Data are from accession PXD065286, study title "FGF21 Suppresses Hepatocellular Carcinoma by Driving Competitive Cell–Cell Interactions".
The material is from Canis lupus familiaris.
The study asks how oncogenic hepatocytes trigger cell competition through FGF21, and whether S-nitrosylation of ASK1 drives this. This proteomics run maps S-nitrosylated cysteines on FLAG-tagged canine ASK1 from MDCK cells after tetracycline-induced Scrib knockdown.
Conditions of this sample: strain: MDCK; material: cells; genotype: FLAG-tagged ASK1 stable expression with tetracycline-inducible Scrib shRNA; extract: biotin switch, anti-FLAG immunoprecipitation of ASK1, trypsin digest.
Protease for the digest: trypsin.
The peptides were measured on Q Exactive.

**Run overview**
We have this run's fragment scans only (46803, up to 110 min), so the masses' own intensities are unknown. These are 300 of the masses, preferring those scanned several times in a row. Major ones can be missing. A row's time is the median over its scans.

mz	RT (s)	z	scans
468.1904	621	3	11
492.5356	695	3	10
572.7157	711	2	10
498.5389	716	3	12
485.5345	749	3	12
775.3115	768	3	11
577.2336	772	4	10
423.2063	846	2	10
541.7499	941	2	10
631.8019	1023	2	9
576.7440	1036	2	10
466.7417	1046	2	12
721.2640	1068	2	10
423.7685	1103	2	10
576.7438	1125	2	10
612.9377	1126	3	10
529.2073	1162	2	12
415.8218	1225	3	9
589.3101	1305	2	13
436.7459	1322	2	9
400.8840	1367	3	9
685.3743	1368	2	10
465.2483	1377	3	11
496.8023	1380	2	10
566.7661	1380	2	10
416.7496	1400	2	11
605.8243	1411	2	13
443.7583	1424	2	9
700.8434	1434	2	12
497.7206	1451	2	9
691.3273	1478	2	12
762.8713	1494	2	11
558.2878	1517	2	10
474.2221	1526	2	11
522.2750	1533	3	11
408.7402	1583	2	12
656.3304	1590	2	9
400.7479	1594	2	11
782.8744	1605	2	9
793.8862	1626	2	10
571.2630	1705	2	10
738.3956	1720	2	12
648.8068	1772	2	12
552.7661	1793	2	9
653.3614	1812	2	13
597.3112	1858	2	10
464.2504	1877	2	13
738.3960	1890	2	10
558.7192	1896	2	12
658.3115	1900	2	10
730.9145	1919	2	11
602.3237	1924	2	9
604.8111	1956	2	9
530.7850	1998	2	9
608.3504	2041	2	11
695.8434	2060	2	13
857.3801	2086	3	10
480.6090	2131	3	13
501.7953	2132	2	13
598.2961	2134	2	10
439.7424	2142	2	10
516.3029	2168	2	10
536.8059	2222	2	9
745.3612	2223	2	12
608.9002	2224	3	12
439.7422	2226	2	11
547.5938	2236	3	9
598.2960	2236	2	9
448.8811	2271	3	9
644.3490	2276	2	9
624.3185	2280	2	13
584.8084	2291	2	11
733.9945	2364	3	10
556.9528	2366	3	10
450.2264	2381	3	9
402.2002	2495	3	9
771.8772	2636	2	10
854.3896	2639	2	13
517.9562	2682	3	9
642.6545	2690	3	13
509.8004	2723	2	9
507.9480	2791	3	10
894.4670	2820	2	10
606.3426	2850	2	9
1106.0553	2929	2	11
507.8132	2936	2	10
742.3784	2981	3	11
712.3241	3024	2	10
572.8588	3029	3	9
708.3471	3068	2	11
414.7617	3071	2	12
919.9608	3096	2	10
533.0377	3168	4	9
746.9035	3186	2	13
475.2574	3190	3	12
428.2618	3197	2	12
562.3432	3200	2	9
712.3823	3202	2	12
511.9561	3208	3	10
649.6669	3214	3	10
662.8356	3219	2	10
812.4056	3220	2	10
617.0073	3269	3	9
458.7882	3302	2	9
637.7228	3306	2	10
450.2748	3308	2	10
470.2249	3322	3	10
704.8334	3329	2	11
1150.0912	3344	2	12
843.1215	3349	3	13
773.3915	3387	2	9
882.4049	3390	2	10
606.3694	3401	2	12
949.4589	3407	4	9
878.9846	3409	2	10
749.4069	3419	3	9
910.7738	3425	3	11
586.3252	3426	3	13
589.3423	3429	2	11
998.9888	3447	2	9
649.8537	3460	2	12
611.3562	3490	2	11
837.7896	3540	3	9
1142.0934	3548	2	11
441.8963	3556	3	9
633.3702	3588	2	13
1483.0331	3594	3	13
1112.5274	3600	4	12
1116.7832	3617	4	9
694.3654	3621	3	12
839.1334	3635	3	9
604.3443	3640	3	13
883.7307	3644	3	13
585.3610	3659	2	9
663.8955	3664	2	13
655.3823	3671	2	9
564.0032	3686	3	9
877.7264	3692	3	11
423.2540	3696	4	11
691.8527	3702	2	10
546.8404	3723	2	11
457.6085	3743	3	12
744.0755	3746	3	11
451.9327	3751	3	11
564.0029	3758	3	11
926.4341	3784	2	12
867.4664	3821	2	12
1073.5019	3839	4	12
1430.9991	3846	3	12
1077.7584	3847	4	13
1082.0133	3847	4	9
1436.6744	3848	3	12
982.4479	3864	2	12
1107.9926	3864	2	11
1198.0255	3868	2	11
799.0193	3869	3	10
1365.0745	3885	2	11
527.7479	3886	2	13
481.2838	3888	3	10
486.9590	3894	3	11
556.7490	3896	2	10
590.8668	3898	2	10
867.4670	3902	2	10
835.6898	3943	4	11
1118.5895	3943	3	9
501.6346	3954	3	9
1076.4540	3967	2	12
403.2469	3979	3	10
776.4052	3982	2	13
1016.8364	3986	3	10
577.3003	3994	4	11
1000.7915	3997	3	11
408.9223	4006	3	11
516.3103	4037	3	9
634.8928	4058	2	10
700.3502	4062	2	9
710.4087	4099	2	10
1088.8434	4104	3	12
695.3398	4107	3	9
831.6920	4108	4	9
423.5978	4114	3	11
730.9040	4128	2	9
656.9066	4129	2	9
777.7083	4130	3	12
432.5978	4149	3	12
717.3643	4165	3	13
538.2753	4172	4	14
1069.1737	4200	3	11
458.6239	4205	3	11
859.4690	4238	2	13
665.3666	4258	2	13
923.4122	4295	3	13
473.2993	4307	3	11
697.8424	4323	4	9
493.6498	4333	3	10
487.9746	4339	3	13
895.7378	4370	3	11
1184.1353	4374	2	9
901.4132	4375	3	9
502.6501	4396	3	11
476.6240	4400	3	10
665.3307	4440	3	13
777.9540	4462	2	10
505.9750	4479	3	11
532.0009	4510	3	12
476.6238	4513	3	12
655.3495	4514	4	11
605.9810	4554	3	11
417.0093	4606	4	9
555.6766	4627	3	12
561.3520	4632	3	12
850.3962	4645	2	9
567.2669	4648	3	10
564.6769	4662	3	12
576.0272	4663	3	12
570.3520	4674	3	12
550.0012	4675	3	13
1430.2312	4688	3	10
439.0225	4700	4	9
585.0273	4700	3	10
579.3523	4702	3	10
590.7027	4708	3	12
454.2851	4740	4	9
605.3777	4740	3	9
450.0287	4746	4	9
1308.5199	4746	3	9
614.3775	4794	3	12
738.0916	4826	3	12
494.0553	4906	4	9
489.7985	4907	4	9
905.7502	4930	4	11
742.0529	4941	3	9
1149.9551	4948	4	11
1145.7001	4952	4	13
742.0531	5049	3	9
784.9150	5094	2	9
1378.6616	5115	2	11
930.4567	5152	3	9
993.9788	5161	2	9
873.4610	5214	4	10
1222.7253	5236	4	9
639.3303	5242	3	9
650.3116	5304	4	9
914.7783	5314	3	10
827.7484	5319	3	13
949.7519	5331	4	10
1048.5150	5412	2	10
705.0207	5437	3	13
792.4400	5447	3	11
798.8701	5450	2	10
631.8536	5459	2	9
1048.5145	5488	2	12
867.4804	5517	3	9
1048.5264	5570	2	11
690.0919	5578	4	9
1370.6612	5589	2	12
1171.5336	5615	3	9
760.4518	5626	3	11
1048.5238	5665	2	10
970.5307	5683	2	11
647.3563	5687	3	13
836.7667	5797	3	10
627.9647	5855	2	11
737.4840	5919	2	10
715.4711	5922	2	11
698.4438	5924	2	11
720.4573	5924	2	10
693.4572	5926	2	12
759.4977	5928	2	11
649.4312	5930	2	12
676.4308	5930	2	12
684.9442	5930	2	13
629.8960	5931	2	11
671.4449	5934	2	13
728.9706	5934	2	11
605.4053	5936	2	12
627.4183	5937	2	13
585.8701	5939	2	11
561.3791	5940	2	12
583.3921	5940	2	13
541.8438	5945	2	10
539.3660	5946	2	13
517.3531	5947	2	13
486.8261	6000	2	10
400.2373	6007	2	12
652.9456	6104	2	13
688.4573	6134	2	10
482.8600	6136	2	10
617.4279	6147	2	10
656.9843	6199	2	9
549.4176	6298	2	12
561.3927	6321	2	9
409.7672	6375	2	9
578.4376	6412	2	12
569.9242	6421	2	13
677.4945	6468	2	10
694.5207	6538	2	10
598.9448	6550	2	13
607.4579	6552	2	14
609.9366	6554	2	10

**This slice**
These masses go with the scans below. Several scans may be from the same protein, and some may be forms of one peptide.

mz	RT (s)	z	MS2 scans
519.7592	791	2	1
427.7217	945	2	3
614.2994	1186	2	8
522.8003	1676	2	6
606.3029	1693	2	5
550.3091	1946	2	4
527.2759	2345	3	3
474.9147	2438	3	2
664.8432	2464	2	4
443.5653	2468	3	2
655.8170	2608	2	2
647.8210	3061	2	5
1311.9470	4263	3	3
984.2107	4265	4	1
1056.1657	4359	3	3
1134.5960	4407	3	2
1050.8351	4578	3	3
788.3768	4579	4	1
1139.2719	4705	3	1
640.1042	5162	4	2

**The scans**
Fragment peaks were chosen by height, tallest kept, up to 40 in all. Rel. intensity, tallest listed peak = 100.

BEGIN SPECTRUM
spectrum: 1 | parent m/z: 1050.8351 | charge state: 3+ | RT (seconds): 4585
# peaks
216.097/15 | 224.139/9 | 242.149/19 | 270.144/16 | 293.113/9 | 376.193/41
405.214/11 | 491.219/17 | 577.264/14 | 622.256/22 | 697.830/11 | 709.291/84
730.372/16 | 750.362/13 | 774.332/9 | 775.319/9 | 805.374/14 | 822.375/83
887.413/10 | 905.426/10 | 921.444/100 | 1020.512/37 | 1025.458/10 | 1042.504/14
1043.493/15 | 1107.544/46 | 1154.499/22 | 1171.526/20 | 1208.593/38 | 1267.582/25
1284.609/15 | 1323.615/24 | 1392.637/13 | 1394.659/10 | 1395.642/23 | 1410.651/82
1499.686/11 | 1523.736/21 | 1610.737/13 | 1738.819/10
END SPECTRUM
Explained peaks: 376.19 = y3+ +NSR, 491.22 = y4+ +D, 622.26 = y5+ +M, 709.29 = y6+ +S, 822.38 = y7+ +L, 921.44 = y8+ +V, 1020.51 = y9+ +V, 1107.54 = y10+ +S, 1208.59 = y11+ +T, 1323.62 = y12+ +D, 1410.65 = y13+ +S, 1523.74 = y14+ +I, 1738.82 = y16+ +SQ, 242.15 = b2+ +QL, 405.21 = b3+ +Y, 905.43 = b7+, 1171.53 = b9+ +HE, 1284.61 = b10+ +L, 1499.69 = b12+ +QS, 1392.64 = y13-H2O+, 224.14 = b2-H2O+, 774.33 = b6-H2O+, 775.32 = b6-NH3+, 887.41 = b7-H2O+, 1025.46 = b8-NH3+, 1154.50 = b9-NH3+, 577.26 = b9-H2O++, 1267.58 = b10-NH3+, 1394.66 = b11-H2O+, 1395.64 = b11-NH3+, 697.83 = b11-H2O++, 1610.74 = b13-NH3+, 805.37 = b13-H2O++, 216.10 = internal QS, 293.11 = internal YE
Assignment: QLYEEEIHELQSQISDTSVVLSMDNSR
How sure: 99%
Alternative assignments: none found

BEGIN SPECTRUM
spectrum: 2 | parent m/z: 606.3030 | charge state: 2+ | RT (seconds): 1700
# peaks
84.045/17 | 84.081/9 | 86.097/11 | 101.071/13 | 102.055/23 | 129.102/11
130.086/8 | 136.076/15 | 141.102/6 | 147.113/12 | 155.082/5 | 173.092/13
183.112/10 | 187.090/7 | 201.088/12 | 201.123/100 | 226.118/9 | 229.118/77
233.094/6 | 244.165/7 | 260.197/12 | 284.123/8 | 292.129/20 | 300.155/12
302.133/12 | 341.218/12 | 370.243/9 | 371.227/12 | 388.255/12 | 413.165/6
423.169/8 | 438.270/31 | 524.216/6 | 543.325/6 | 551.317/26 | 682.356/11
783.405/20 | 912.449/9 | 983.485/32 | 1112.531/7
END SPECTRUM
Explained peaks: 147.11 = y1+ +K, 260.20 = y2+ +I, 388.26 = y3+ +Q, 551.32 = y4+ +Y, 682.36 = y5+ +M, 783.41 = y6+ +T, 912.45 = y7+ +E, 983.49 = y8+ +A, 1112.53 = y9+ +E, 229.12 = b2+ +VE, 300.16 = b3+ +A, 129.10 = y1-H2O+, 130.09 = y1-NH3+, 370.24 = y3-H2O+, 371.23 = y3-NH3+, 201.12 = a2+, 173.09 = internal EA-CO, 201.09 = internal EA, 233.09 = internal TM, 284.12 = internal AET-H2O, 292.13 = internal YQ, 302.13 = internal AET, 423.17 = internal MYQ, 524.22 = internal TMYQ, 84.05 = Imm-E-H2O, 84.08 = Imm-K-NH3, 86.10 = Imm-L/I, 101.07 = Imm-Q, 102.06 = Imm-E, 136.08 = Imm-Y
Assignment: VEAETMYQIK
How sure: 99%
Alternative assignments: none found

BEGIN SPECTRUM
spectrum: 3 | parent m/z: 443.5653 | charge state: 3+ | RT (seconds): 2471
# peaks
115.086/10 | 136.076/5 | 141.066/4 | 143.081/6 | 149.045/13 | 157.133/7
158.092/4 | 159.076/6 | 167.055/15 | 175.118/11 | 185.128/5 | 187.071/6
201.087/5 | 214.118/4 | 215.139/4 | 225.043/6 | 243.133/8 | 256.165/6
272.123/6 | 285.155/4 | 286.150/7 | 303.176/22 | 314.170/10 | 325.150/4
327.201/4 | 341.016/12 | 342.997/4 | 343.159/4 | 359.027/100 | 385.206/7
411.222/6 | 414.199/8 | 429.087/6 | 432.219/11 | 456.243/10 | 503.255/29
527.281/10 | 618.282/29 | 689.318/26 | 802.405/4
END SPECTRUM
Explained peaks: 175.12 = y1+ +R, 303.18 = y2+ +Q, 432.22 = y3+ +E, 503.26 = y4+ +A, 618.28 = y5+ +D, 689.32 = y6+ +A, 802.41 = y7+ +I, 143.08 = b2+ +AA, 256.17 = b3+ +L, 385.21 = b4+ +E, 456.24 = b5+ +A, 527.28 = b6+ +A, 158.09 = y1-NH3+, 286.15 = y2-NH3+, 115.09 = a2+, 157.13 = internal AL-CO, 159.08 = internal AD-CO, 185.13 = internal AL, 187.07 = internal AD, 201.09 = internal EA, 215.14 = internal LE-CO, 243.13 = internal LE, 272.12 = internal EAA, 314.17 = internal ALE, 327.20 = internal AAIA
Assignment: AALEAAIADAEQR
How sure: 99%
Alternative assignments: none found

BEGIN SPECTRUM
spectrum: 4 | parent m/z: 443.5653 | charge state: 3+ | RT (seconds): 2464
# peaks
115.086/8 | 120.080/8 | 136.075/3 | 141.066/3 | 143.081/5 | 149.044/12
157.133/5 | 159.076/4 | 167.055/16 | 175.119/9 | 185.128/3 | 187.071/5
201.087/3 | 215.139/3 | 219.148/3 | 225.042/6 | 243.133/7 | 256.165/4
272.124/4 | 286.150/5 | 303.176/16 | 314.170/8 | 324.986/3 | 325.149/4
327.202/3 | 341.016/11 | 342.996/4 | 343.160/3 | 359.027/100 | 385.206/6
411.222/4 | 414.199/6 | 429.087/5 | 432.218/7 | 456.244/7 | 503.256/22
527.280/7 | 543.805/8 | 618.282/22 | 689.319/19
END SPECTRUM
Same precursor as scan 3 and at about the same time. Recurring here: that scan's b5+, b6+, y1+, y2+, y3+, y4+, y5+ and y6+.
Explained peaks: 175.12 = y1+ +R, 303.18 = y2+ +Q, 432.22 = y3+ +E, 503.26 = y4+ +A, 618.28 = y5+ +D, 689.32 = y6+ +A, 143.08 = b2+ +AA, 256.17 = b3+ +L, 385.21 = b4+ +E, 456.24 = b5+ +A, 527.28 = b6+ +A, 286.15 = y2-NH3+, 115.09 = a2+, 272.12 = internal EAA, 314.17 = internal ALE, 327.20 = internal AAIA
Assignment: AALEAAIADAEQR
How sure: 99%
Alternative assignments: none found

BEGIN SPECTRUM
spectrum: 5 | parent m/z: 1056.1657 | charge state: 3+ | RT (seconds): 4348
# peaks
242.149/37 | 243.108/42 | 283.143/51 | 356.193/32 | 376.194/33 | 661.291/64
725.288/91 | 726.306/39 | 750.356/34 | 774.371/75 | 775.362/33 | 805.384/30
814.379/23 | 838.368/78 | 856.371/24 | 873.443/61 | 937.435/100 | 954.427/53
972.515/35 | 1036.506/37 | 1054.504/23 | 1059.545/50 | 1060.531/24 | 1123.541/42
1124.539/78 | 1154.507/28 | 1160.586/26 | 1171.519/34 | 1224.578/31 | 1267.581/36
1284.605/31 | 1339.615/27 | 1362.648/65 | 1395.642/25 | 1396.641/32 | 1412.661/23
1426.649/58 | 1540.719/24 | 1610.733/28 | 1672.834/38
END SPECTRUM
Compared with scan 1, the neutral mass is about 15.99 Da heavier. Recurring here: that scan's b2+, b9+, b10+ and y3+. Shifted by that mass: that scan's y6+ to 725.29, y7+ to 838.37, y8+ to 937.44, y9+ to 1036.51, y10+ to 1123.54.
Explained peaks: 376.19 = y3+ +NSR, 725.29 = y6+ +SM[Oxidation]D, 838.37 = y7+ +L, 937.44 = y8+ +V, 1036.51 = y9+ +V, 1123.54 = y10+ +S, 1224.58 = y11+ +T, 1339.62 = y12+ +D, 1426.65 = y13+ +S, 242.15 = b2+ +QL, 1171.52 = b9+, 1284.61 = b10+ +L, 1412.66 = b11+ +Q, 750.36 = b12++ +S, 814.38 = b13++ +Q, 661.29 = y6-CH4SO+, 774.37 = y7-CH4SO+, 873.44 = y8-CH4SO+, 1059.55 = y10-CH4SO+, 1160.59 = y11-CH4SO+, 1362.65 = y13-CH4SO+, 1054.50 = y19-NH3++, 1154.51 = b9-NH3+, 1267.58 = b10-NH3+, 1395.64 = b11-NH3+, 1610.73 = b13-NH3+, 805.38 = b13-H2O++, 1396.64 = b11-NH3+ iso1
Assignment: QLYEEEIHELQSQISDTSVVLSM[Oxidation]DNSR
How sure: 99%
Alternative assignments: none found

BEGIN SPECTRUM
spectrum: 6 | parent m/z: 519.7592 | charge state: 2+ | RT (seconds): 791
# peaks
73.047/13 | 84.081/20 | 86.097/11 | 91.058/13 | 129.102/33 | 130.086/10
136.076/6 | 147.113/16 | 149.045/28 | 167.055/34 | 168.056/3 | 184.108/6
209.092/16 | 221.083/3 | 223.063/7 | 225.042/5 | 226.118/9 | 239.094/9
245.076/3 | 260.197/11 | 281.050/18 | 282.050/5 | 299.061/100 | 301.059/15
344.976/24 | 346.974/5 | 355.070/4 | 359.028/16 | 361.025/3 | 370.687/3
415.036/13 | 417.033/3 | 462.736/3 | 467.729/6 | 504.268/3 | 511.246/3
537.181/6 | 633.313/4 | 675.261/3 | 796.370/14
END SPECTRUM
Explained peaks: 147.11 = y1+ +K, 260.20 = y2+ +I, 504.27 = y4+ +DE, 633.31 = y5+ +E, 796.37 = y6+ +Y, 462.74 = y7++ +K, 129.10 = y1-H2O+, 130.09 = y1-NH3+, 226.12 = b2-NH3+, 511.25 = precursor-NH3++, 84.08 = Imm-K-NH3, 86.10 = Imm-L/I, 136.08 = Imm-Y
Assignment: NKYEDEIK
How sure: 99%
Alternative assignments: none found

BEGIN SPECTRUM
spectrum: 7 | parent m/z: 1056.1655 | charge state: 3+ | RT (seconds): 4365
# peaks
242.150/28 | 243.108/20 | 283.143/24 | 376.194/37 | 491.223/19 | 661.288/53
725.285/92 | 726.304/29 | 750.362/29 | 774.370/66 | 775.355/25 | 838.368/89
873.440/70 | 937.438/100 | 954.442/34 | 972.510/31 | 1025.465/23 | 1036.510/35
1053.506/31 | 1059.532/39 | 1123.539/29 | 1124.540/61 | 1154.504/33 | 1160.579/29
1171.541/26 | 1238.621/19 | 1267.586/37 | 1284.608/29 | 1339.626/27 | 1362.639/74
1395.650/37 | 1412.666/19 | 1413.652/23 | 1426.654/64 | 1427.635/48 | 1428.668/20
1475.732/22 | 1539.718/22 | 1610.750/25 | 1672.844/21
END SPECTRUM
Same precursor as scan 5 and at about the same time. Recurring here: scan 5's y3+, y6+, y7+, y8+, y9+, y10+, y12+ and y13+.
Explained peaks: 376.19 = y3+ +NSR, 491.22 = y4+ +D, 725.29 = y6+ +SM[Oxidation], 838.37 = y7+ +L, 937.44 = y8+ +V, 1036.51 = y9+ +V, 1123.54 = y10+ +S, 1339.63 = y12+ +DT, 1426.65 = y13+ +S, 1539.72 = y14+ +I, 242.15 = b2+ +QL, 1171.54 = b9+, 1284.61 = b10+ +L, 1412.67 = b11+ +Q, 750.36 = b12++ +S, 661.29 = y6-CH4SO+, 774.37 = y7-CH4SO+, 873.44 = y8-CH4SO+, 972.51 = y9-CH4SO+, 1362.64 = y13-CH4SO+, 1475.73 = y14-CH4SO+, 1025.47 = b8-NH3+, 1154.50 = b9-NH3+, 1267.59 = b10-NH3+, 1395.65 = b11-NH3+, 1610.75 = b13-NH3+
Assignment: QLYEEEIHELQSQISDTSVVLSM[Oxidation]DNSR
How sure: 99%
Alternative assignments: none found

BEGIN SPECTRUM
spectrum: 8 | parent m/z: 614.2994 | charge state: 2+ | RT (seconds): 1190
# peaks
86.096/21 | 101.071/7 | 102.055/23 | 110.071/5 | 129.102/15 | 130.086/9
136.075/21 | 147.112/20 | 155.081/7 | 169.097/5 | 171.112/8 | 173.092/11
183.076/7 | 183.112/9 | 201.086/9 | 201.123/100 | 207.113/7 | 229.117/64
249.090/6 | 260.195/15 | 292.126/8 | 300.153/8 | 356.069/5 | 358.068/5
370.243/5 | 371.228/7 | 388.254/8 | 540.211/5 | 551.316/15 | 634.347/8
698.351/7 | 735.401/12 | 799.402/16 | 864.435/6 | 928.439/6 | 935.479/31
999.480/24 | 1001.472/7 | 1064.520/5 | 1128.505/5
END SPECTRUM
Compared with scan 2, this peptide measures about 15.99 Da heavier. The peaks in common include that scan's b2+, b3+, y1+, y2+, y3+ and y4+. Moved by the same mass: scan 2's y5+ to 698.35, y6+ to 799.40, y7+ to 928.44, y8+ to 999.48.
Explained peaks: 147.11 = y1+ +K, 260.20 = y2+ +I, 388.25 = y3+ +Q, 551.32 = y4+ +Y, 698.35 = y5+ +M[Oxidation], 799.40 = y6+ +T, 928.44 = y7+ +E, 999.48 = y8+ +A, 229.12 = b2+ +VE, 300.15 = b3+ +A, 129.10 = y1-H2O+, 130.09 = y1-NH3+, 370.24 = y3-H2O+, 371.23 = y3-NH3+, 735.40 = y6-CH4SO+, 935.48 = y8-CH4SO+, 1064.52 = y9-CH4SO+, 201.12 = a2+, 173.09 = internal EA-CO, 183.08 = internal EA-H2O, 201.09 = internal EA, 249.09 = internal TM[Oxidation], 292.13 = internal YQ, 540.21 = internal TM[Oxidation]YQ, 86.10 = Imm-L/I, 101.07 = Imm-Q, 102.06 = Imm-E, 136.08 = Imm-Y
Assignment: VEAETM[Oxidation]YQIK
How sure: 99%
Alternative assignments: none found

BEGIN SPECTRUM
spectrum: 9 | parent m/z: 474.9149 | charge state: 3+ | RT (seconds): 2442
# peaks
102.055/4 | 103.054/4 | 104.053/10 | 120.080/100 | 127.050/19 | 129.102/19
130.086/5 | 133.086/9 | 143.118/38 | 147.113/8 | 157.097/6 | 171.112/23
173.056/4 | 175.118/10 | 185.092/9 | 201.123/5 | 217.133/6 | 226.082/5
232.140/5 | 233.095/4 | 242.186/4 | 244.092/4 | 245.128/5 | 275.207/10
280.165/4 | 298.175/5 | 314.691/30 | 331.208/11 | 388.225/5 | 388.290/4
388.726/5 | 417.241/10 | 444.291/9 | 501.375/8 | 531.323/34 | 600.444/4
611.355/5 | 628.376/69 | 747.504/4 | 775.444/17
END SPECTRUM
Explained peaks: 147.11 = y1+ +K, 275.21 = y2+ +K, 388.29 = y3+ +I, 501.38 = y4+ +L, 600.44 = y5+ +V, 747.50 = y6+ +F, 173.06 = b2+ +GD, 129.10 = y1-H2O+, 130.09 = y1-NH3+, 102.06 = Imm-E, 104.05 = Imm-M, 120.08 = Imm-F
Assignment: GDMENEFVLIKK
How sure: 99%
Alternative assignments: none found

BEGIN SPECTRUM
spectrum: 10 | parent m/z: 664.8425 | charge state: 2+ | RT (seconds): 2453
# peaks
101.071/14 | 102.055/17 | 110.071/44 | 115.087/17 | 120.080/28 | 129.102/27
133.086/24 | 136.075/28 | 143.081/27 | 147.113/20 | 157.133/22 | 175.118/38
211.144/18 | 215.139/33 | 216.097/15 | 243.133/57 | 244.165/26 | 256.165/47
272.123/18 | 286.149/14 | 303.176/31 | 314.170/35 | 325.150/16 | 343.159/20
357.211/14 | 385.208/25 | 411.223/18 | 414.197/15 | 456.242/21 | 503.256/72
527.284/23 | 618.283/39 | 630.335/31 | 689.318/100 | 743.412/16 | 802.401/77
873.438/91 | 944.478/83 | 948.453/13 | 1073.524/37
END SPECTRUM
Same neutral mass as scan 3, at another charge and at about the same time. Recurring here: that scan's b5+, b6+, y1+, y2+, y4+, y5+, y6+ and y7+.
Explained peaks: 175.12 = y1+ +R, 303.18 = y2+ +Q, 503.26 = y4+ +AE, 618.28 = y5+ +D, 689.32 = y6+ +A, 802.40 = y7+ +I, 873.44 = y8+ +A, 944.48 = y9+ +A, 1073.52 = y10+ +E, 143.08 = b2+ +AA, 256.17 = b3+ +L, 385.21 = b4+ +E, 456.24 = b5+ +A, 527.28 = b6+ +A, 286.15 = y2-NH3+, 115.09 = a2+, 357.21 = a4+, 215.14 = internal LE-CO, 243.13 = internal LE, 272.12 = internal EAA, 314.17 = internal ALE, 101.07 = Imm-Q, 102.06 = Imm-E
Assignment: AALEAAIADAEQR
How sure: 99%
Alternative assignments: none found

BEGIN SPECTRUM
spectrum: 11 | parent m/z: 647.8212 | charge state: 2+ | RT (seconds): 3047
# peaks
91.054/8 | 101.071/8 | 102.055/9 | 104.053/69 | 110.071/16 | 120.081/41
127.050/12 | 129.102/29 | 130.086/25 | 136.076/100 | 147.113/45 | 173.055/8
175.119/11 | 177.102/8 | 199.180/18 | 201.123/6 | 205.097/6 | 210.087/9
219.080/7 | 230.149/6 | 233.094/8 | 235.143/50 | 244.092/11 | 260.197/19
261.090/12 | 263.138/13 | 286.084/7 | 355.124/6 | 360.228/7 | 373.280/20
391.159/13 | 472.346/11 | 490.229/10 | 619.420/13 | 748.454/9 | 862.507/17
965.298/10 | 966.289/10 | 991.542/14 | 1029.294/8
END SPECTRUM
Compared with scan 9, this peptide measures about 128.10 Da lighter. The peaks in common include scan 9's b2+ and y1+. Shifted by that mass: scan 9's y3+ to 260.20 (y2+ here), y4+ to 373.28 (y3+ here), y5+ to 472.35 (y4+ here), y6+ to 619.42 (y5+ here).
Explained peaks: 147.11 = y1+ +K, 260.20 = y2+ +I, 373.28 = y3+ +L, 472.35 = y4+ +V, 619.42 = y5+ +F, 748.45 = y6+ +E, 862.51 = y7+ +N, 991.54 = y8+ +E, 173.06 = b2+ +GD, 129.10 = y1-H2O+, 130.09 = y1-NH3+, 286.08 = b3-H2O+, 233.09 = internal ME-CO, 244.09 = internal EN, 261.09 = internal ME, 360.23 = internal FVL, 391.16 = internal NEF, 490.23 = internal NEFV, 102.06 = Imm-E, 104.05 = Imm-M, 120.08 = Imm-F
Assignment: GDMENEFVLIK
How sure: 99%
Alternative assignments: none found

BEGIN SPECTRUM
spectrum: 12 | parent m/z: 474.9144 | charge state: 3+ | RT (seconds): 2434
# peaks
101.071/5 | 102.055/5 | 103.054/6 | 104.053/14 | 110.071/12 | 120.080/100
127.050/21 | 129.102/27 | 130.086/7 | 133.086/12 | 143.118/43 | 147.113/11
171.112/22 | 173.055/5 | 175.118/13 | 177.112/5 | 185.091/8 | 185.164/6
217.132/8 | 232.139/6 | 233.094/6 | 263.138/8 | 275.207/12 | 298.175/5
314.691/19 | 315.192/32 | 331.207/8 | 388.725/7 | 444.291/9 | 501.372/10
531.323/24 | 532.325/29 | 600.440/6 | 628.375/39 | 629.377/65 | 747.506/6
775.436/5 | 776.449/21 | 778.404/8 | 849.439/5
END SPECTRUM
Same precursor as scan 9 and at about the same time. Shared peaks include that scan's b2+, y1+, y2+, y4+, y5+ and y6+.
Explained peaks: 147.11 = y1+ +K, 275.21 = y2+ +K, 501.37 = y4+ +LI, 600.44 = y5+ +V, 747.51 = y6+ +F, 173.06 = b2+ +GD, 129.10 = y1-H2O+, 130.09 = y1-NH3+, 102.06 = Imm-E, 104.05 = Imm-M, 120.08 = Imm-F
Assignment: GDMENEFVLIKK
How sure: 99%
Alternative assignments: none found

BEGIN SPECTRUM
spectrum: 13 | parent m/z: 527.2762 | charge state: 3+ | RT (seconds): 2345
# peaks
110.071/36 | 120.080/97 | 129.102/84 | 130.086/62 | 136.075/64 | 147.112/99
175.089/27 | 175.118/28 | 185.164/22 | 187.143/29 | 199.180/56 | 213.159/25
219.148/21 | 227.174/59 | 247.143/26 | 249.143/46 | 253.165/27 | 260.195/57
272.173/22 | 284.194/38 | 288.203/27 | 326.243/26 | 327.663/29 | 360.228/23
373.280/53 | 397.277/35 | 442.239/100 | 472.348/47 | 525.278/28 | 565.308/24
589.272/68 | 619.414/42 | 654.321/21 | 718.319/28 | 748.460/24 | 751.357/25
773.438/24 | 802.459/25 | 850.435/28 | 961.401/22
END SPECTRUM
Compared with scan 11, the neutral mass is about 285.18 Da heavier. Shared peaks include that scan's y1+, y2+, y3+, y4+, y5+ and y6+.
Explained peaks: 147.11 = y1+ +K, 260.20 = y2+ +I, 373.28 = y3+ +L, 187.14 = y3++, 472.35 = y4+ +V, 619.41 = y5+ +F, 748.46 = y6+ +E, 442.24 = b4+, 589.27 = b5+ +M[Oxidation], 718.32 = b6+ +E, 961.40 = b8+ +NE, 129.10 = y1-H2O+, 130.09 = y1-NH3+, 253.17 = b2-NH3+, 525.28 = b5-CH4SO+, 654.32 = b6-CH4SO+, 185.16 = internal VL-CO, 199.18 = internal LI-CO, 213.16 = internal VL, 219.15 = internal FV-CO, 227.17 = internal LI, 247.14 = internal FV, 326.24 = internal VLI, 360.23 = internal FVL, 120.08 = Imm-F
Assignment: LRGDM[Oxidation]ENEFVLIK
How sure: 99%
Alternative assignments: none found

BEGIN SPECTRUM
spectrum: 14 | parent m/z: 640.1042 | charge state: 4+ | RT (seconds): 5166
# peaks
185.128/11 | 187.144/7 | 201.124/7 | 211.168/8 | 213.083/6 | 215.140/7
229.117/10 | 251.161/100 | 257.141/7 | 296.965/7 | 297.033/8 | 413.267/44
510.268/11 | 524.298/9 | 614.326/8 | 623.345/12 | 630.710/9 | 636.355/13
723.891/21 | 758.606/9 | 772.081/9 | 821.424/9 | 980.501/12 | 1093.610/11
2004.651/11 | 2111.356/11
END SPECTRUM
Explained peaks: nothing assigned
Assignment: no confident match

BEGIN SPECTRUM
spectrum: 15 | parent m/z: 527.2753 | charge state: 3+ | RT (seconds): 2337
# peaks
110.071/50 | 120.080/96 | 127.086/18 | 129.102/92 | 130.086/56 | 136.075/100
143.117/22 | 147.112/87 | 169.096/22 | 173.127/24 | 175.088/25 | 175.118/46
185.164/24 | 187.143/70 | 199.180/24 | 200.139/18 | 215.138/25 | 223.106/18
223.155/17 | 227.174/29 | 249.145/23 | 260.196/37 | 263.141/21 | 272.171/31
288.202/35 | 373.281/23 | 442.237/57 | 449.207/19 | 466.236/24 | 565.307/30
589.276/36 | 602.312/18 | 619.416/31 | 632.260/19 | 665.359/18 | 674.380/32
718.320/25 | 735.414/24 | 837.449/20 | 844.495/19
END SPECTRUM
Same precursor as scan 13 and at about the same time. Shared peaks include scan 13's b4+, b5+, b6+, y1+, y2+, y3+, y3++ and y5+.
Explained peaks: 147.11 = y1+ +K, 260.20 = y2+ +I, 373.28 = y3+ +L, 187.14 = y3++, 619.42 = y5+ +FV, 442.24 = b4+, 589.28 = b5+ +M[Oxidation], 718.32 = b6+ +E, 129.10 = y1-H2O+, 130.09 = y1-NH3+, 844.50 = y7-H2O+, 127.09 = b2-NH3++, 120.08 = Imm-F
Assignment: LRGDM[Oxidation]ENEFVLIK
How sure: 99%
Alternative assignments: none found

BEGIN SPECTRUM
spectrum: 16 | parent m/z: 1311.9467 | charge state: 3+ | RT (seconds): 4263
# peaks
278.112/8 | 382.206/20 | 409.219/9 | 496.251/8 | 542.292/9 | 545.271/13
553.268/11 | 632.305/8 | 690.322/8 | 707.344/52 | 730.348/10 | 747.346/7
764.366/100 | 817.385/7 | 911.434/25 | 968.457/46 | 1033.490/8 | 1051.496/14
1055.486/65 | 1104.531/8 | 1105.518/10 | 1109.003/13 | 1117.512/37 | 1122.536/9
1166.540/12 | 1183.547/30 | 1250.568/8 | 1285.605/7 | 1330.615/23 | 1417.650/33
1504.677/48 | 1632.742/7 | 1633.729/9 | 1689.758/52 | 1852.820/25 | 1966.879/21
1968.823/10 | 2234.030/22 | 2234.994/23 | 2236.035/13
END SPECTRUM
Explained peaks: 409.22 = y3+ +FSR, 496.25 = y4+ +S, 553.27 = y5+ +G, 707.34 = y7+ +PG, 764.37 = y8+ +G, 911.43 = y9+ +F, 968.46 = y10+ +G, 1055.49 = y11+ +S, 1183.55 = y12+ +Q, 1330.62 = y13+ +F, 1417.65 = y14+ +S, 1504.68 = y15+ +S, 1632.74 = y16+ +Q, 1689.76 = y17+ +G, 1852.82 = y18+ +Y, 1966.88 = y19+ +N, 2234.03 = y22+ +PGL, 1117.51 = y22++, 1051.50 = b11+, 1122.54 = b12+ +A, 1285.61 = b13+ +Y, 690.32 = y7-NH3+, 747.35 = y8-NH3+, 1109.00 = y22-NH3++, 1033.49 = b11-H2O+, 1104.53 = b12-H2O+, 1105.52 = b12-NH3+, 278.11 = internal NY, 382.21 = internal PGLN, 545.27 = internal PGLNY
Assignment: TTSGYSGGLNLAYGGLTSPGLNYGQSSFQSGFGPGGSFSR
How sure: 99%
Alternative assignments: none found

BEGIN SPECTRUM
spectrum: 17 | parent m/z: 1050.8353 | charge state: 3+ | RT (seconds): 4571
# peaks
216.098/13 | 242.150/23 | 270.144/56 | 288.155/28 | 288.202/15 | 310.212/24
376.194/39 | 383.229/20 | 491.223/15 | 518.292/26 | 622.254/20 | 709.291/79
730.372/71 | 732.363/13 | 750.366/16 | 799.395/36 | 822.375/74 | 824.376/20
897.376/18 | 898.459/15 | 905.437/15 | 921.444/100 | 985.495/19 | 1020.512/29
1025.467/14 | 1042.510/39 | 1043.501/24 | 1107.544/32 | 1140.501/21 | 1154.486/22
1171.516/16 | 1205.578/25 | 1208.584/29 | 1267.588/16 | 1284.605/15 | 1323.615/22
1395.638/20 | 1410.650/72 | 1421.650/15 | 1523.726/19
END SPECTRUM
Same precursor as scan 1 and at about the same time. The peaks in common include scan 1's y7+, y8+, y9+, y10+, y11+, y12+, y13+ and y14+.
Explained peaks: 376.19 = y3+ +NSR, 491.22 = y4+ +D, 622.25 = y5+ +M, 709.29 = y6+ +S, 822.38 = y7+ +L, 921.44 = y8+ +V, 1020.51 = y9+ +V, 1107.54 = y10+ +S, 1208.58 = y11+ +T, 1323.62 = y12+ +D, 1410.65 = y13+ +S, 1523.73 = y14+ +I, 242.15 = b2+ +QL, 1171.52 = b9+, 1284.61 = b10+ +L, 1025.47 = b8-NH3+, 1154.49 = b9-NH3+, 1267.59 = b10-NH3+, 1395.64 = b11-NH3+, 216.10 = internal QS, 270.14 = internal TSV-H2O, 288.16 = internal TSV
Assignment: QLYEEEIHELQSQISDTSVVLSMDNSR
How sure: 99%
Alternative assignments: none found

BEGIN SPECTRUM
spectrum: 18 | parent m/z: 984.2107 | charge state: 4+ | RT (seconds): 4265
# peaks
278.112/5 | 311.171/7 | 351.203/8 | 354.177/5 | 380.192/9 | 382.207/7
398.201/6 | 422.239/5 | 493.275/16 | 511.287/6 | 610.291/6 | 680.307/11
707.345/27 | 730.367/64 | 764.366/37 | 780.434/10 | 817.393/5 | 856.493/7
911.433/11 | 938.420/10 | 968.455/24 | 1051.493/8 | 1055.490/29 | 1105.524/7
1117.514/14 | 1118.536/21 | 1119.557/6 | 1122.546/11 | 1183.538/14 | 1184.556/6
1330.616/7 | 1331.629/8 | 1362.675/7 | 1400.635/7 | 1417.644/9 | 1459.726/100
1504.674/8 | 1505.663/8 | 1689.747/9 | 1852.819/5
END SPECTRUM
Same neutral mass as scan 16, at another charge and at about the same time. Shared peaks include that scan's y11+, y12+, y13+, y14+, y15+, y17+, y18+ and y22++.
Explained peaks: 610.29 = y6+, 707.35 = y7+ +P, 354.18 = y7++, 764.37 = y8+ +G, 911.43 = y9+ +F, 968.46 = y10+ +G, 1055.49 = y11+ +S, 1183.54 = y12+ +Q, 1330.62 = y13+ +F, 1417.64 = y14+ +S, 1504.67 = y15+ +S, 1689.75 = y17+ +GQ, 1852.82 = y18+ +Y, 1117.51 = y22++, 938.42 = b10+, 1051.49 = b11+ +L, 1122.55 = b12+ +A, 278.11 = internal NY, 382.21 = internal PGLN, 1331.63 = y13+ iso1
Assignment: TTSGYSGGLNLAYGGLTSPGLNYGQSSFQSGFGPGGSFSR
How sure: 90%
Alternative assignments: none found

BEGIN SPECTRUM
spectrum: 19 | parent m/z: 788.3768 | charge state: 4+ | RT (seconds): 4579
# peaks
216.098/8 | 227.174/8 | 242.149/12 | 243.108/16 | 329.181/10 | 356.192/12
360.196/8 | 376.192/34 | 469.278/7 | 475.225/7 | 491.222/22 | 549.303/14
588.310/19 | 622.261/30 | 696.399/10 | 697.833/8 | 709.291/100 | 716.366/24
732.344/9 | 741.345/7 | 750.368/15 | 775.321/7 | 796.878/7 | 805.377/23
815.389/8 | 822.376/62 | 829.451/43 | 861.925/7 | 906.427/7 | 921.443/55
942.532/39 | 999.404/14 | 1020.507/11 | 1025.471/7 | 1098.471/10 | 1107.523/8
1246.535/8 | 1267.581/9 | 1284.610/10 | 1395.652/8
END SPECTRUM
Same neutral mass as scan 1, at another charge and at about the same time. The peaks in common include scan 1's b10+, y3+, y4+, y5+, y6+, y7+, y8+ and y9+.
Explained peaks: 376.19 = y3+ +NSR, 491.22 = y4+ +D, 622.26 = y5+ +M, 709.29 = y6+ +S, 822.38 = y7+ +L, 921.44 = y8+ +V, 1020.51 = y9+ +V, 242.15 = b2+ +QL, 1284.61 = b10+, 775.32 = b6-NH3+, 1267.58 = b10-NH3+, 1395.65 = b11-NH3+, 697.83 = b11-H2O++, 741.35 = b12-H2O++, 805.38 = b13-H2O++, 861.93 = b14-H2O++, 216.10 = internal QS, 329.18 = internal LQS
Assignment: QLYEEEIHELQSQISDTSVVLSMDNSR
How sure: 90%
Alternative assignments: none found

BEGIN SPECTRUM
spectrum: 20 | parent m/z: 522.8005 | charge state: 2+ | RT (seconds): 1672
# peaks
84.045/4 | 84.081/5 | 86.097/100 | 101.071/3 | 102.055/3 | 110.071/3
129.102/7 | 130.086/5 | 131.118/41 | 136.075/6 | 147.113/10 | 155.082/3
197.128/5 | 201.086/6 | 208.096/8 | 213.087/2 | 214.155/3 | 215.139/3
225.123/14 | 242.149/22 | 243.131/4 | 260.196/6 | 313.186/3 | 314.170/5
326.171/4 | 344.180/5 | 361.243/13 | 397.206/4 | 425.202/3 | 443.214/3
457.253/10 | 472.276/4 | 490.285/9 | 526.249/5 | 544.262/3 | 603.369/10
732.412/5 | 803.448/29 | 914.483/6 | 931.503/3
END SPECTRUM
Explained peaks: 147.11 = y1+ +K, 260.20 = y2+ +L, 361.24 = y3+ +T, 490.29 = y4+ +E, 603.37 = y5+ +I, 732.41 = y6+ +E, 803.45 = y7+ +A, 931.50 = y8+ +Q, 242.15 = b2+ +LQ, 313.19 = b3+ +A, 129.10 = y1-H2O+, 130.09 = y1-NH3+, 472.28 = y4-H2O+, 914.48 = y8-NH3+, 457.25 = y8-H2O++, 225.12 = b2-NH3+, 425.20 = b4-NH3+, 214.16 = a2+, 197.13 = internal TL-H2O, 201.09 = internal AE, 215.14 = internal TL, 243.13 = internal EI, 314.17 = internal AEI, 326.17 = internal IET-H2O, 344.18 = internal IET, 443.21 = internal AEIE, 84.05 = Imm-E-H2O, 84.08 = Imm-K-NH3, 86.10 = Imm-L/I, 101.07 = Imm-Q, 102.06 = Imm-E
Assignment: LQAEIETLK
How sure: 99%
Alternative assignments: none found

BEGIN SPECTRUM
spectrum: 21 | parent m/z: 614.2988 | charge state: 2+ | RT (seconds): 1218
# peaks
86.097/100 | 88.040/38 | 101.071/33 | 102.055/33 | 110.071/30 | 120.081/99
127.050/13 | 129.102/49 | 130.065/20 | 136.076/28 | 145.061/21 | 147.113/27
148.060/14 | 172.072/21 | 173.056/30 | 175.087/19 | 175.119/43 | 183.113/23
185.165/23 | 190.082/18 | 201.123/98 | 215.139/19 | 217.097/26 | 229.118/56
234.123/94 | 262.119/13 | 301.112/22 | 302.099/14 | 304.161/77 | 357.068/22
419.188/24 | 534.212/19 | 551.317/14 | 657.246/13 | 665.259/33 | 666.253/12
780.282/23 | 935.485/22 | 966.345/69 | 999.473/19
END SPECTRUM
The same precursor as scan 8 and at about the same time. The peaks in common include scan 8's b2+, y1+, y4+ and y8+.
Explained peaks: 147.11 = y1+ +K, 551.32 = y4+ +YQI, 999.47 = y8+, 229.12 = b2+ +VE, 129.10 = y1-H2O+, 935.49 = y8-CH4SO+, 201.12 = a2+, 86.10 = Imm-L/I, 101.07 = Imm-Q, 102.06 = Imm-E, 136.08 = Imm-Y
Assignment: VEAETM[Oxidation]YQIK
How sure: 90%
Alternative assignments: none found

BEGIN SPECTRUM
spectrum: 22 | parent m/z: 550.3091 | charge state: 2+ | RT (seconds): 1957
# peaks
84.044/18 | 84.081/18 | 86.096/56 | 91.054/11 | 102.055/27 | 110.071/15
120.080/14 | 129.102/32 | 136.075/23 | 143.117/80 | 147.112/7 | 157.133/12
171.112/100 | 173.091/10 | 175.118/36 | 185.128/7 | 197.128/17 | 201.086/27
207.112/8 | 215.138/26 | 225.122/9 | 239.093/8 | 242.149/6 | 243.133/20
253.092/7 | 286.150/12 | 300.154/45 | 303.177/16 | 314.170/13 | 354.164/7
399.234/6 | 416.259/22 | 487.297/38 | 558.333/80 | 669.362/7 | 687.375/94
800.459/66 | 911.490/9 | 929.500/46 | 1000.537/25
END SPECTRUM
Explained peaks: 175.12 = y1+ +R, 303.18 = y2+ +Q, 416.26 = y3+ +L, 487.30 = y4+ +A, 558.33 = y5+ +A, 687.38 = y6+ +E, 800.46 = y7+ +L, 929.50 = y8+ +E, 1000.54 = y9+ +A, 171.11 = b2+ +VA, 300.15 = b3+ +E, 286.15 = y2-NH3+, 399.23 = y3-NH3+, 669.36 = y6-H2O+, 911.49 = y8-H2O+, 143.12 = a2+, 157.13 = internal AL-CO, 173.09 = internal AE-CO, 185.13 = internal AL, 201.09 = internal AE, 215.14 = internal EL-CO, 225.12 = internal EL-H2O, 242.15 = internal LQ, 243.13 = internal EL, 314.17 = internal AEL, 84.04 = Imm-E-H2O, 86.10 = Imm-L/I, 102.06 = Imm-E
Assignment: VAELEAALQR
How sure: 99%
Alternative assignments: none found

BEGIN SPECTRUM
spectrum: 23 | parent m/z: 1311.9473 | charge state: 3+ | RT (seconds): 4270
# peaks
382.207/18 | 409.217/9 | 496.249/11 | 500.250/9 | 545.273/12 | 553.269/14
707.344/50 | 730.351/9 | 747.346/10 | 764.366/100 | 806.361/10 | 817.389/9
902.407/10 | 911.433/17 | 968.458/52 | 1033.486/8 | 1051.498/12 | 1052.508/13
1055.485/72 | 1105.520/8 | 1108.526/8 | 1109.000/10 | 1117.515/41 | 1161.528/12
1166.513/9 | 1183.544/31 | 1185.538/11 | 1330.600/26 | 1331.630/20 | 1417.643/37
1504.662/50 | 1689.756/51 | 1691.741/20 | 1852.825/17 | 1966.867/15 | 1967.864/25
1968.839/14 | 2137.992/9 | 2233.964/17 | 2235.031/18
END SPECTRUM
Same precursor as scan 16 and at about the same time. Shared peaks include scan 16's y12+, y13+, y14+, y15+, y17+, y18+, y19+ and y22++.
Explained peaks: 409.22 = y3+ +FSR, 496.25 = y4+ +S, 553.27 = y5+ +G, 707.34 = y7+ +PG, 764.37 = y8+ +G, 911.43 = y9+ +F, 968.46 = y10+ +G, 1055.49 = y11+ +S, 1183.54 = y12+ +Q, 1330.60 = y13+ +F, 1417.64 = y14+ +S, 1504.66 = y15+ +S, 1689.76 = y17+ +GQ, 1852.83 = y18+ +Y, 1966.87 = y19+ +N, 1117.52 = y22++ +PGL, 1051.50 = b11+, 747.35 = y8-NH3+, 1166.51 = y12-NH3+, 1109.00 = y22-NH3++, 806.36 = b9-H2O+, 1033.49 = b11-H2O+, 1105.52 = b12-NH3+, 382.21 = internal PGLN, 545.27 = internal PGLNY, 1052.51 = b11+ iso1, 1967.86 = y19+ iso1
Assignment: TTSGYSGGLNLAYGGLTSPGLNYGQSSFQSGFGPGGSFSR
How sure: 90%
Alternative assignments: none found

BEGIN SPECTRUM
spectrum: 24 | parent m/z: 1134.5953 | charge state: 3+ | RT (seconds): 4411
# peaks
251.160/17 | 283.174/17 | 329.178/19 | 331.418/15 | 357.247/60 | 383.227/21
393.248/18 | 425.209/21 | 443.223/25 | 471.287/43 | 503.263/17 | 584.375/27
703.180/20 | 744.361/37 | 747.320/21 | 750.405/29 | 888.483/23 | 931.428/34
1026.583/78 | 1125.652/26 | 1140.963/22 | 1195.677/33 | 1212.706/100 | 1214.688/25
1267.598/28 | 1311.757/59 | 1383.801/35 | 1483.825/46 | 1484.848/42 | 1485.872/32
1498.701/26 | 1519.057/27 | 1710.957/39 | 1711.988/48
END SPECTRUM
Explained peaks: 357.25 = y3+ +PLK, 471.29 = y4+ +N, 584.38 = y5+ +L, 1026.58 = y9+, 1125.65 = y10+ +V, 1212.71 = y11+ +S, 1311.76 = y12+ +V, 1483.83 = y14+ +TA, 1710.96 = y17+ +GGI, 1195.68 = y11-NH3+, 931.43 = b10-NH3+, 329.18 = internal QSL, 443.22 = internal NQSL
Assignment: GGLNSSM[Oxidation]SVVGGYGGPGVVGGITAVSVNQSLLNPLK
How sure: 90%
Alternative assignments: none found

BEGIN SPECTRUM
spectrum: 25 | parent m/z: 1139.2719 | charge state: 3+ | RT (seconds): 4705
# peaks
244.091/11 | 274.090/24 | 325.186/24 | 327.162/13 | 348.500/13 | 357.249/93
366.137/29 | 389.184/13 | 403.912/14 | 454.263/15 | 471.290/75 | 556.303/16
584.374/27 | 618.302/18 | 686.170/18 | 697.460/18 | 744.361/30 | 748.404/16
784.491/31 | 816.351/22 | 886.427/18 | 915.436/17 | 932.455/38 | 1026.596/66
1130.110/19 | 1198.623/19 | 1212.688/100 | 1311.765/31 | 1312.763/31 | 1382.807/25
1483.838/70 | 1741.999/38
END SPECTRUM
Explained peaks: 357.25 = y3+ +PLK, 471.29 = y4+ +N, 584.37 = y5+ +L, 697.46 = y6+ +L, 784.49 = y7+ +S, 1026.60 = y9+ +NQ, 1212.69 = y11+ +SV, 1311.77 = y12+ +V, 1382.81 = y13+ +A, 1483.84 = y14+ +T, 932.46 = b10+, 454.26 = y4-NH3+, 816.35 = b9-NH3+, 915.44 = b10-NH3+, 325.19 = internal LNP, 1312.76 = y12+ iso1
Assignment: GGLNSSMSVVGGYGGPGVVGSITAVSVNQSLLNPLK
How sure: 90%
Alternative assignments: none found

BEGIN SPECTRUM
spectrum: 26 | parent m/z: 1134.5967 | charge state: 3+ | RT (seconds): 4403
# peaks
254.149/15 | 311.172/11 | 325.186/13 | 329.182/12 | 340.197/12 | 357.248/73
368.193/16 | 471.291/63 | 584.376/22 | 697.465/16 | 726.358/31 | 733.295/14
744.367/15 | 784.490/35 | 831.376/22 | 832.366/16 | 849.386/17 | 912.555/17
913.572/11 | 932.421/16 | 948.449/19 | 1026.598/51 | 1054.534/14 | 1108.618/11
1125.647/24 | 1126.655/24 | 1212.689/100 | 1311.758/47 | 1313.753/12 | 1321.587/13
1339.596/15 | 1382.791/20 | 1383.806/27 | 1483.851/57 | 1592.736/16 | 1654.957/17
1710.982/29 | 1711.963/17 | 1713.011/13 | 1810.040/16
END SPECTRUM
The same precursor as scan 24 and at about the same time. Shared peaks include that scan's y4+, y5+, y9+, y10+, y11+, y12+, y14+ and y17+.
Explained peaks: 357.25 = y3+ +PLK, 471.29 = y4+ +N, 584.38 = y5+ +L, 697.47 = y6+ +L, 784.49 = y7+ +S, 912.56 = y8+ +Q, 1026.60 = y9+ +N, 1125.65 = y10+ +V, 1212.69 = y11+ +S, 1311.76 = y12+ +V, 1382.79 = y13+ +A, 1483.85 = y14+ +T, 1710.98 = y17+ +GGI, 1810.04 = y18+ +V, 849.39 = b9+, 948.45 = b10+ +V, 1339.60 = b15+, 1592.74 = b18+ +PGV, 1108.62 = y10-NH3+, 733.30 = b8-NH3+, 831.38 = b9-H2O+, 832.37 = b9-NH3+, 1321.59 = b15-H2O+, 254.15 = internal PGV, 311.17 = internal GPGV, 325.19 = internal LNP, 329.18 = internal QSL, 1126.66 = y10+ iso1, 1383.81 = y13+ iso1
Assignment: GGLNSSM[Oxidation]SVVGGYGGPGVVGGITAVSVNQSLLNPLK
How sure: 90%
Alternative assignments: none found

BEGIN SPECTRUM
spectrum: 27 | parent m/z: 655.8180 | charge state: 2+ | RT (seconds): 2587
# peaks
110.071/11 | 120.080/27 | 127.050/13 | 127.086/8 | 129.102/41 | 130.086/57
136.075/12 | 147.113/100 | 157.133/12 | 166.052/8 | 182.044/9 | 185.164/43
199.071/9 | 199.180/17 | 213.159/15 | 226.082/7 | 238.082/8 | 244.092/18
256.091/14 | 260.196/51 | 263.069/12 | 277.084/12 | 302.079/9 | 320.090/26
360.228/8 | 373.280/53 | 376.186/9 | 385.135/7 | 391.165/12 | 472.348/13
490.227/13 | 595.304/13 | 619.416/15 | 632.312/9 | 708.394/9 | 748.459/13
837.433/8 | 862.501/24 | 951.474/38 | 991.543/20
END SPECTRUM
Relative to scan 11, this peptide measures about 15.99 Da heavier. Recurring here: scan 11's y1+, y2+, y3+, y4+, y5+, y6+, y7+ and y8+.
Explained peaks: 147.11 = y1+ +K, 260.20 = y2+ +I, 373.28 = y3+ +L, 472.35 = y4+ +V, 619.42 = y5+ +F, 748.46 = y6+ +E, 862.50 = y7+ +N, 991.54 = y8+ +E, 320.09 = b3+ +GDM[Oxidation], 129.10 = y1-H2O+, 130.09 = y1-NH3+, 256.09 = b3-CH4SO+, 302.08 = b3-H2O+, 385.14 = b4-CH4SO+, 185.16 = internal VL-CO, 213.16 = internal VL, 226.08 = internal EN-H2O, 244.09 = internal EN, 263.07 = internal DM[Oxidation], 277.08 = internal M[Oxidation]E, 360.23 = internal FVL, 376.19 = internal EFV, 490.23 = internal NEFV, 120.08 = Imm-F
Assignment: GDM[Oxidation]ENEFVLIK
How sure: 99%
Alternative assignments: none found

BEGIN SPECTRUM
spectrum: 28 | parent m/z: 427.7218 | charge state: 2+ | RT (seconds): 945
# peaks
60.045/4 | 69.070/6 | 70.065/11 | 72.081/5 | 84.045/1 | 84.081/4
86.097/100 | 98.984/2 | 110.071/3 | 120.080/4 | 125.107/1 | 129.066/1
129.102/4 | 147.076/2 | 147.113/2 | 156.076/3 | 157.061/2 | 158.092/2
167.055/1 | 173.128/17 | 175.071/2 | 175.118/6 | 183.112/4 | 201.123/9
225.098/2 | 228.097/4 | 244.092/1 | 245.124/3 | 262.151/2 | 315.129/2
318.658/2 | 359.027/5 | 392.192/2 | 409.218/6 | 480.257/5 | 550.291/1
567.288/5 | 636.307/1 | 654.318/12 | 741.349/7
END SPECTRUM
Explained peaks: 175.12 = y1+ +R, 262.15 = y2+ +S, 409.22 = y3+ +F, 480.26 = y4+ +A, 567.29 = y5+ +S, 654.32 = y6+ +S, 741.35 = y7+ +S, 201.12 = b2+ +IS, 158.09 = y1-NH3+, 245.12 = y2-NH3+, 392.19 = y3-NH3+, 636.31 = y6-H2O+, 318.66 = y6-H2O++, 183.11 = b2-H2O+, 173.13 = a2+, 147.08 = internal SS-CO, 157.06 = internal SS-H2O, 175.07 = internal SS, 60.05 = Imm-S, 86.10 = Imm-L/I, 120.08 = Imm-F
Assignment: ISSSAFSR
How sure: 99%
Alternative assignments: none found

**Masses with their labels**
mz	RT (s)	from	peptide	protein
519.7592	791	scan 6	NKYEDEIK	KRT8 (or a close relative)
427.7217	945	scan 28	ISSSAFSR	KRT8 (or a close relative)
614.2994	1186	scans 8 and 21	VEAETM[Oxidation]YQIK	KRT8 (or a close relative)
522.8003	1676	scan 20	LQAEIETLK	KRT8 (or a close relative)
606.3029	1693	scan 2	VEAETMYQIK	KRT8 (or a close relative)
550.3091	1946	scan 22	VAELEAALQR	KRT8 (or a close relative)
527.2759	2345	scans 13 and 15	LRGDM[Oxidation]ENEFVLIK	KRT8 (or a close relative)
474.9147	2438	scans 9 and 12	GDMENEFVLIKK	KRT8 (or a close relative)
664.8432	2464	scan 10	AALEAAIADAEQR	KRT8 (or a close relative)
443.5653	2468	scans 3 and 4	AALEAAIADAEQR	KRT8 (or a close relative)
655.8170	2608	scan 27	GDM[Oxidation]ENEFVLIK	KRT8 (or a close relative)
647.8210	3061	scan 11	GDMENEFVLIK	KRT8 (or a close relative)
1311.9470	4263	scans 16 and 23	TTSGYSGGLNLAYGGLTSPGLNYGQSSFQSGFGPGGSFSR	KRT8 (or a close relative)
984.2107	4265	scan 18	TTSGYSGGLNLAYGGLTSPGLNYGQSSFQSGFGPGGSFSR	KRT8 (or a close relative)
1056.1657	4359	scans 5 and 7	QLYEEEIHELQSQISDTSVVLSM[Oxidation]DNSR	KRT8 (or a close relative)
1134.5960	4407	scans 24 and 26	GGLNSSM[Oxidation]SVVGGYGGPGVVGGITAVSVNQSLLNPLK	KRT8 (or a close relative)
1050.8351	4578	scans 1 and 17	QLYEEEIHELQSQISDTSVVLSMDNSR	KRT8 (or a close relative)
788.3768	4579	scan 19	QLYEEEIHELQSQISDTSVVLSMDNSR	KRT8 (or a close relative)
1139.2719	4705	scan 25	GGLNSSMSVVGGYGGPGVVGSITAVSVNQSLLNPLK	a variant or close relative of KRT8
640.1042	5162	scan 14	no label	-

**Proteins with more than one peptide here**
- Scans 1, 2, 3, 4, 5, 6, 7, 8, 9, 10, 11, 12, 13, 15, 16, 17, 18, 19, 20, 21, 22, 23, 24, 25, 26, 27 and 28: 13 peptides of Keratin, type II cytoskeletal 8 (KRT8, A0A8C0TLW9) or of its close relatives.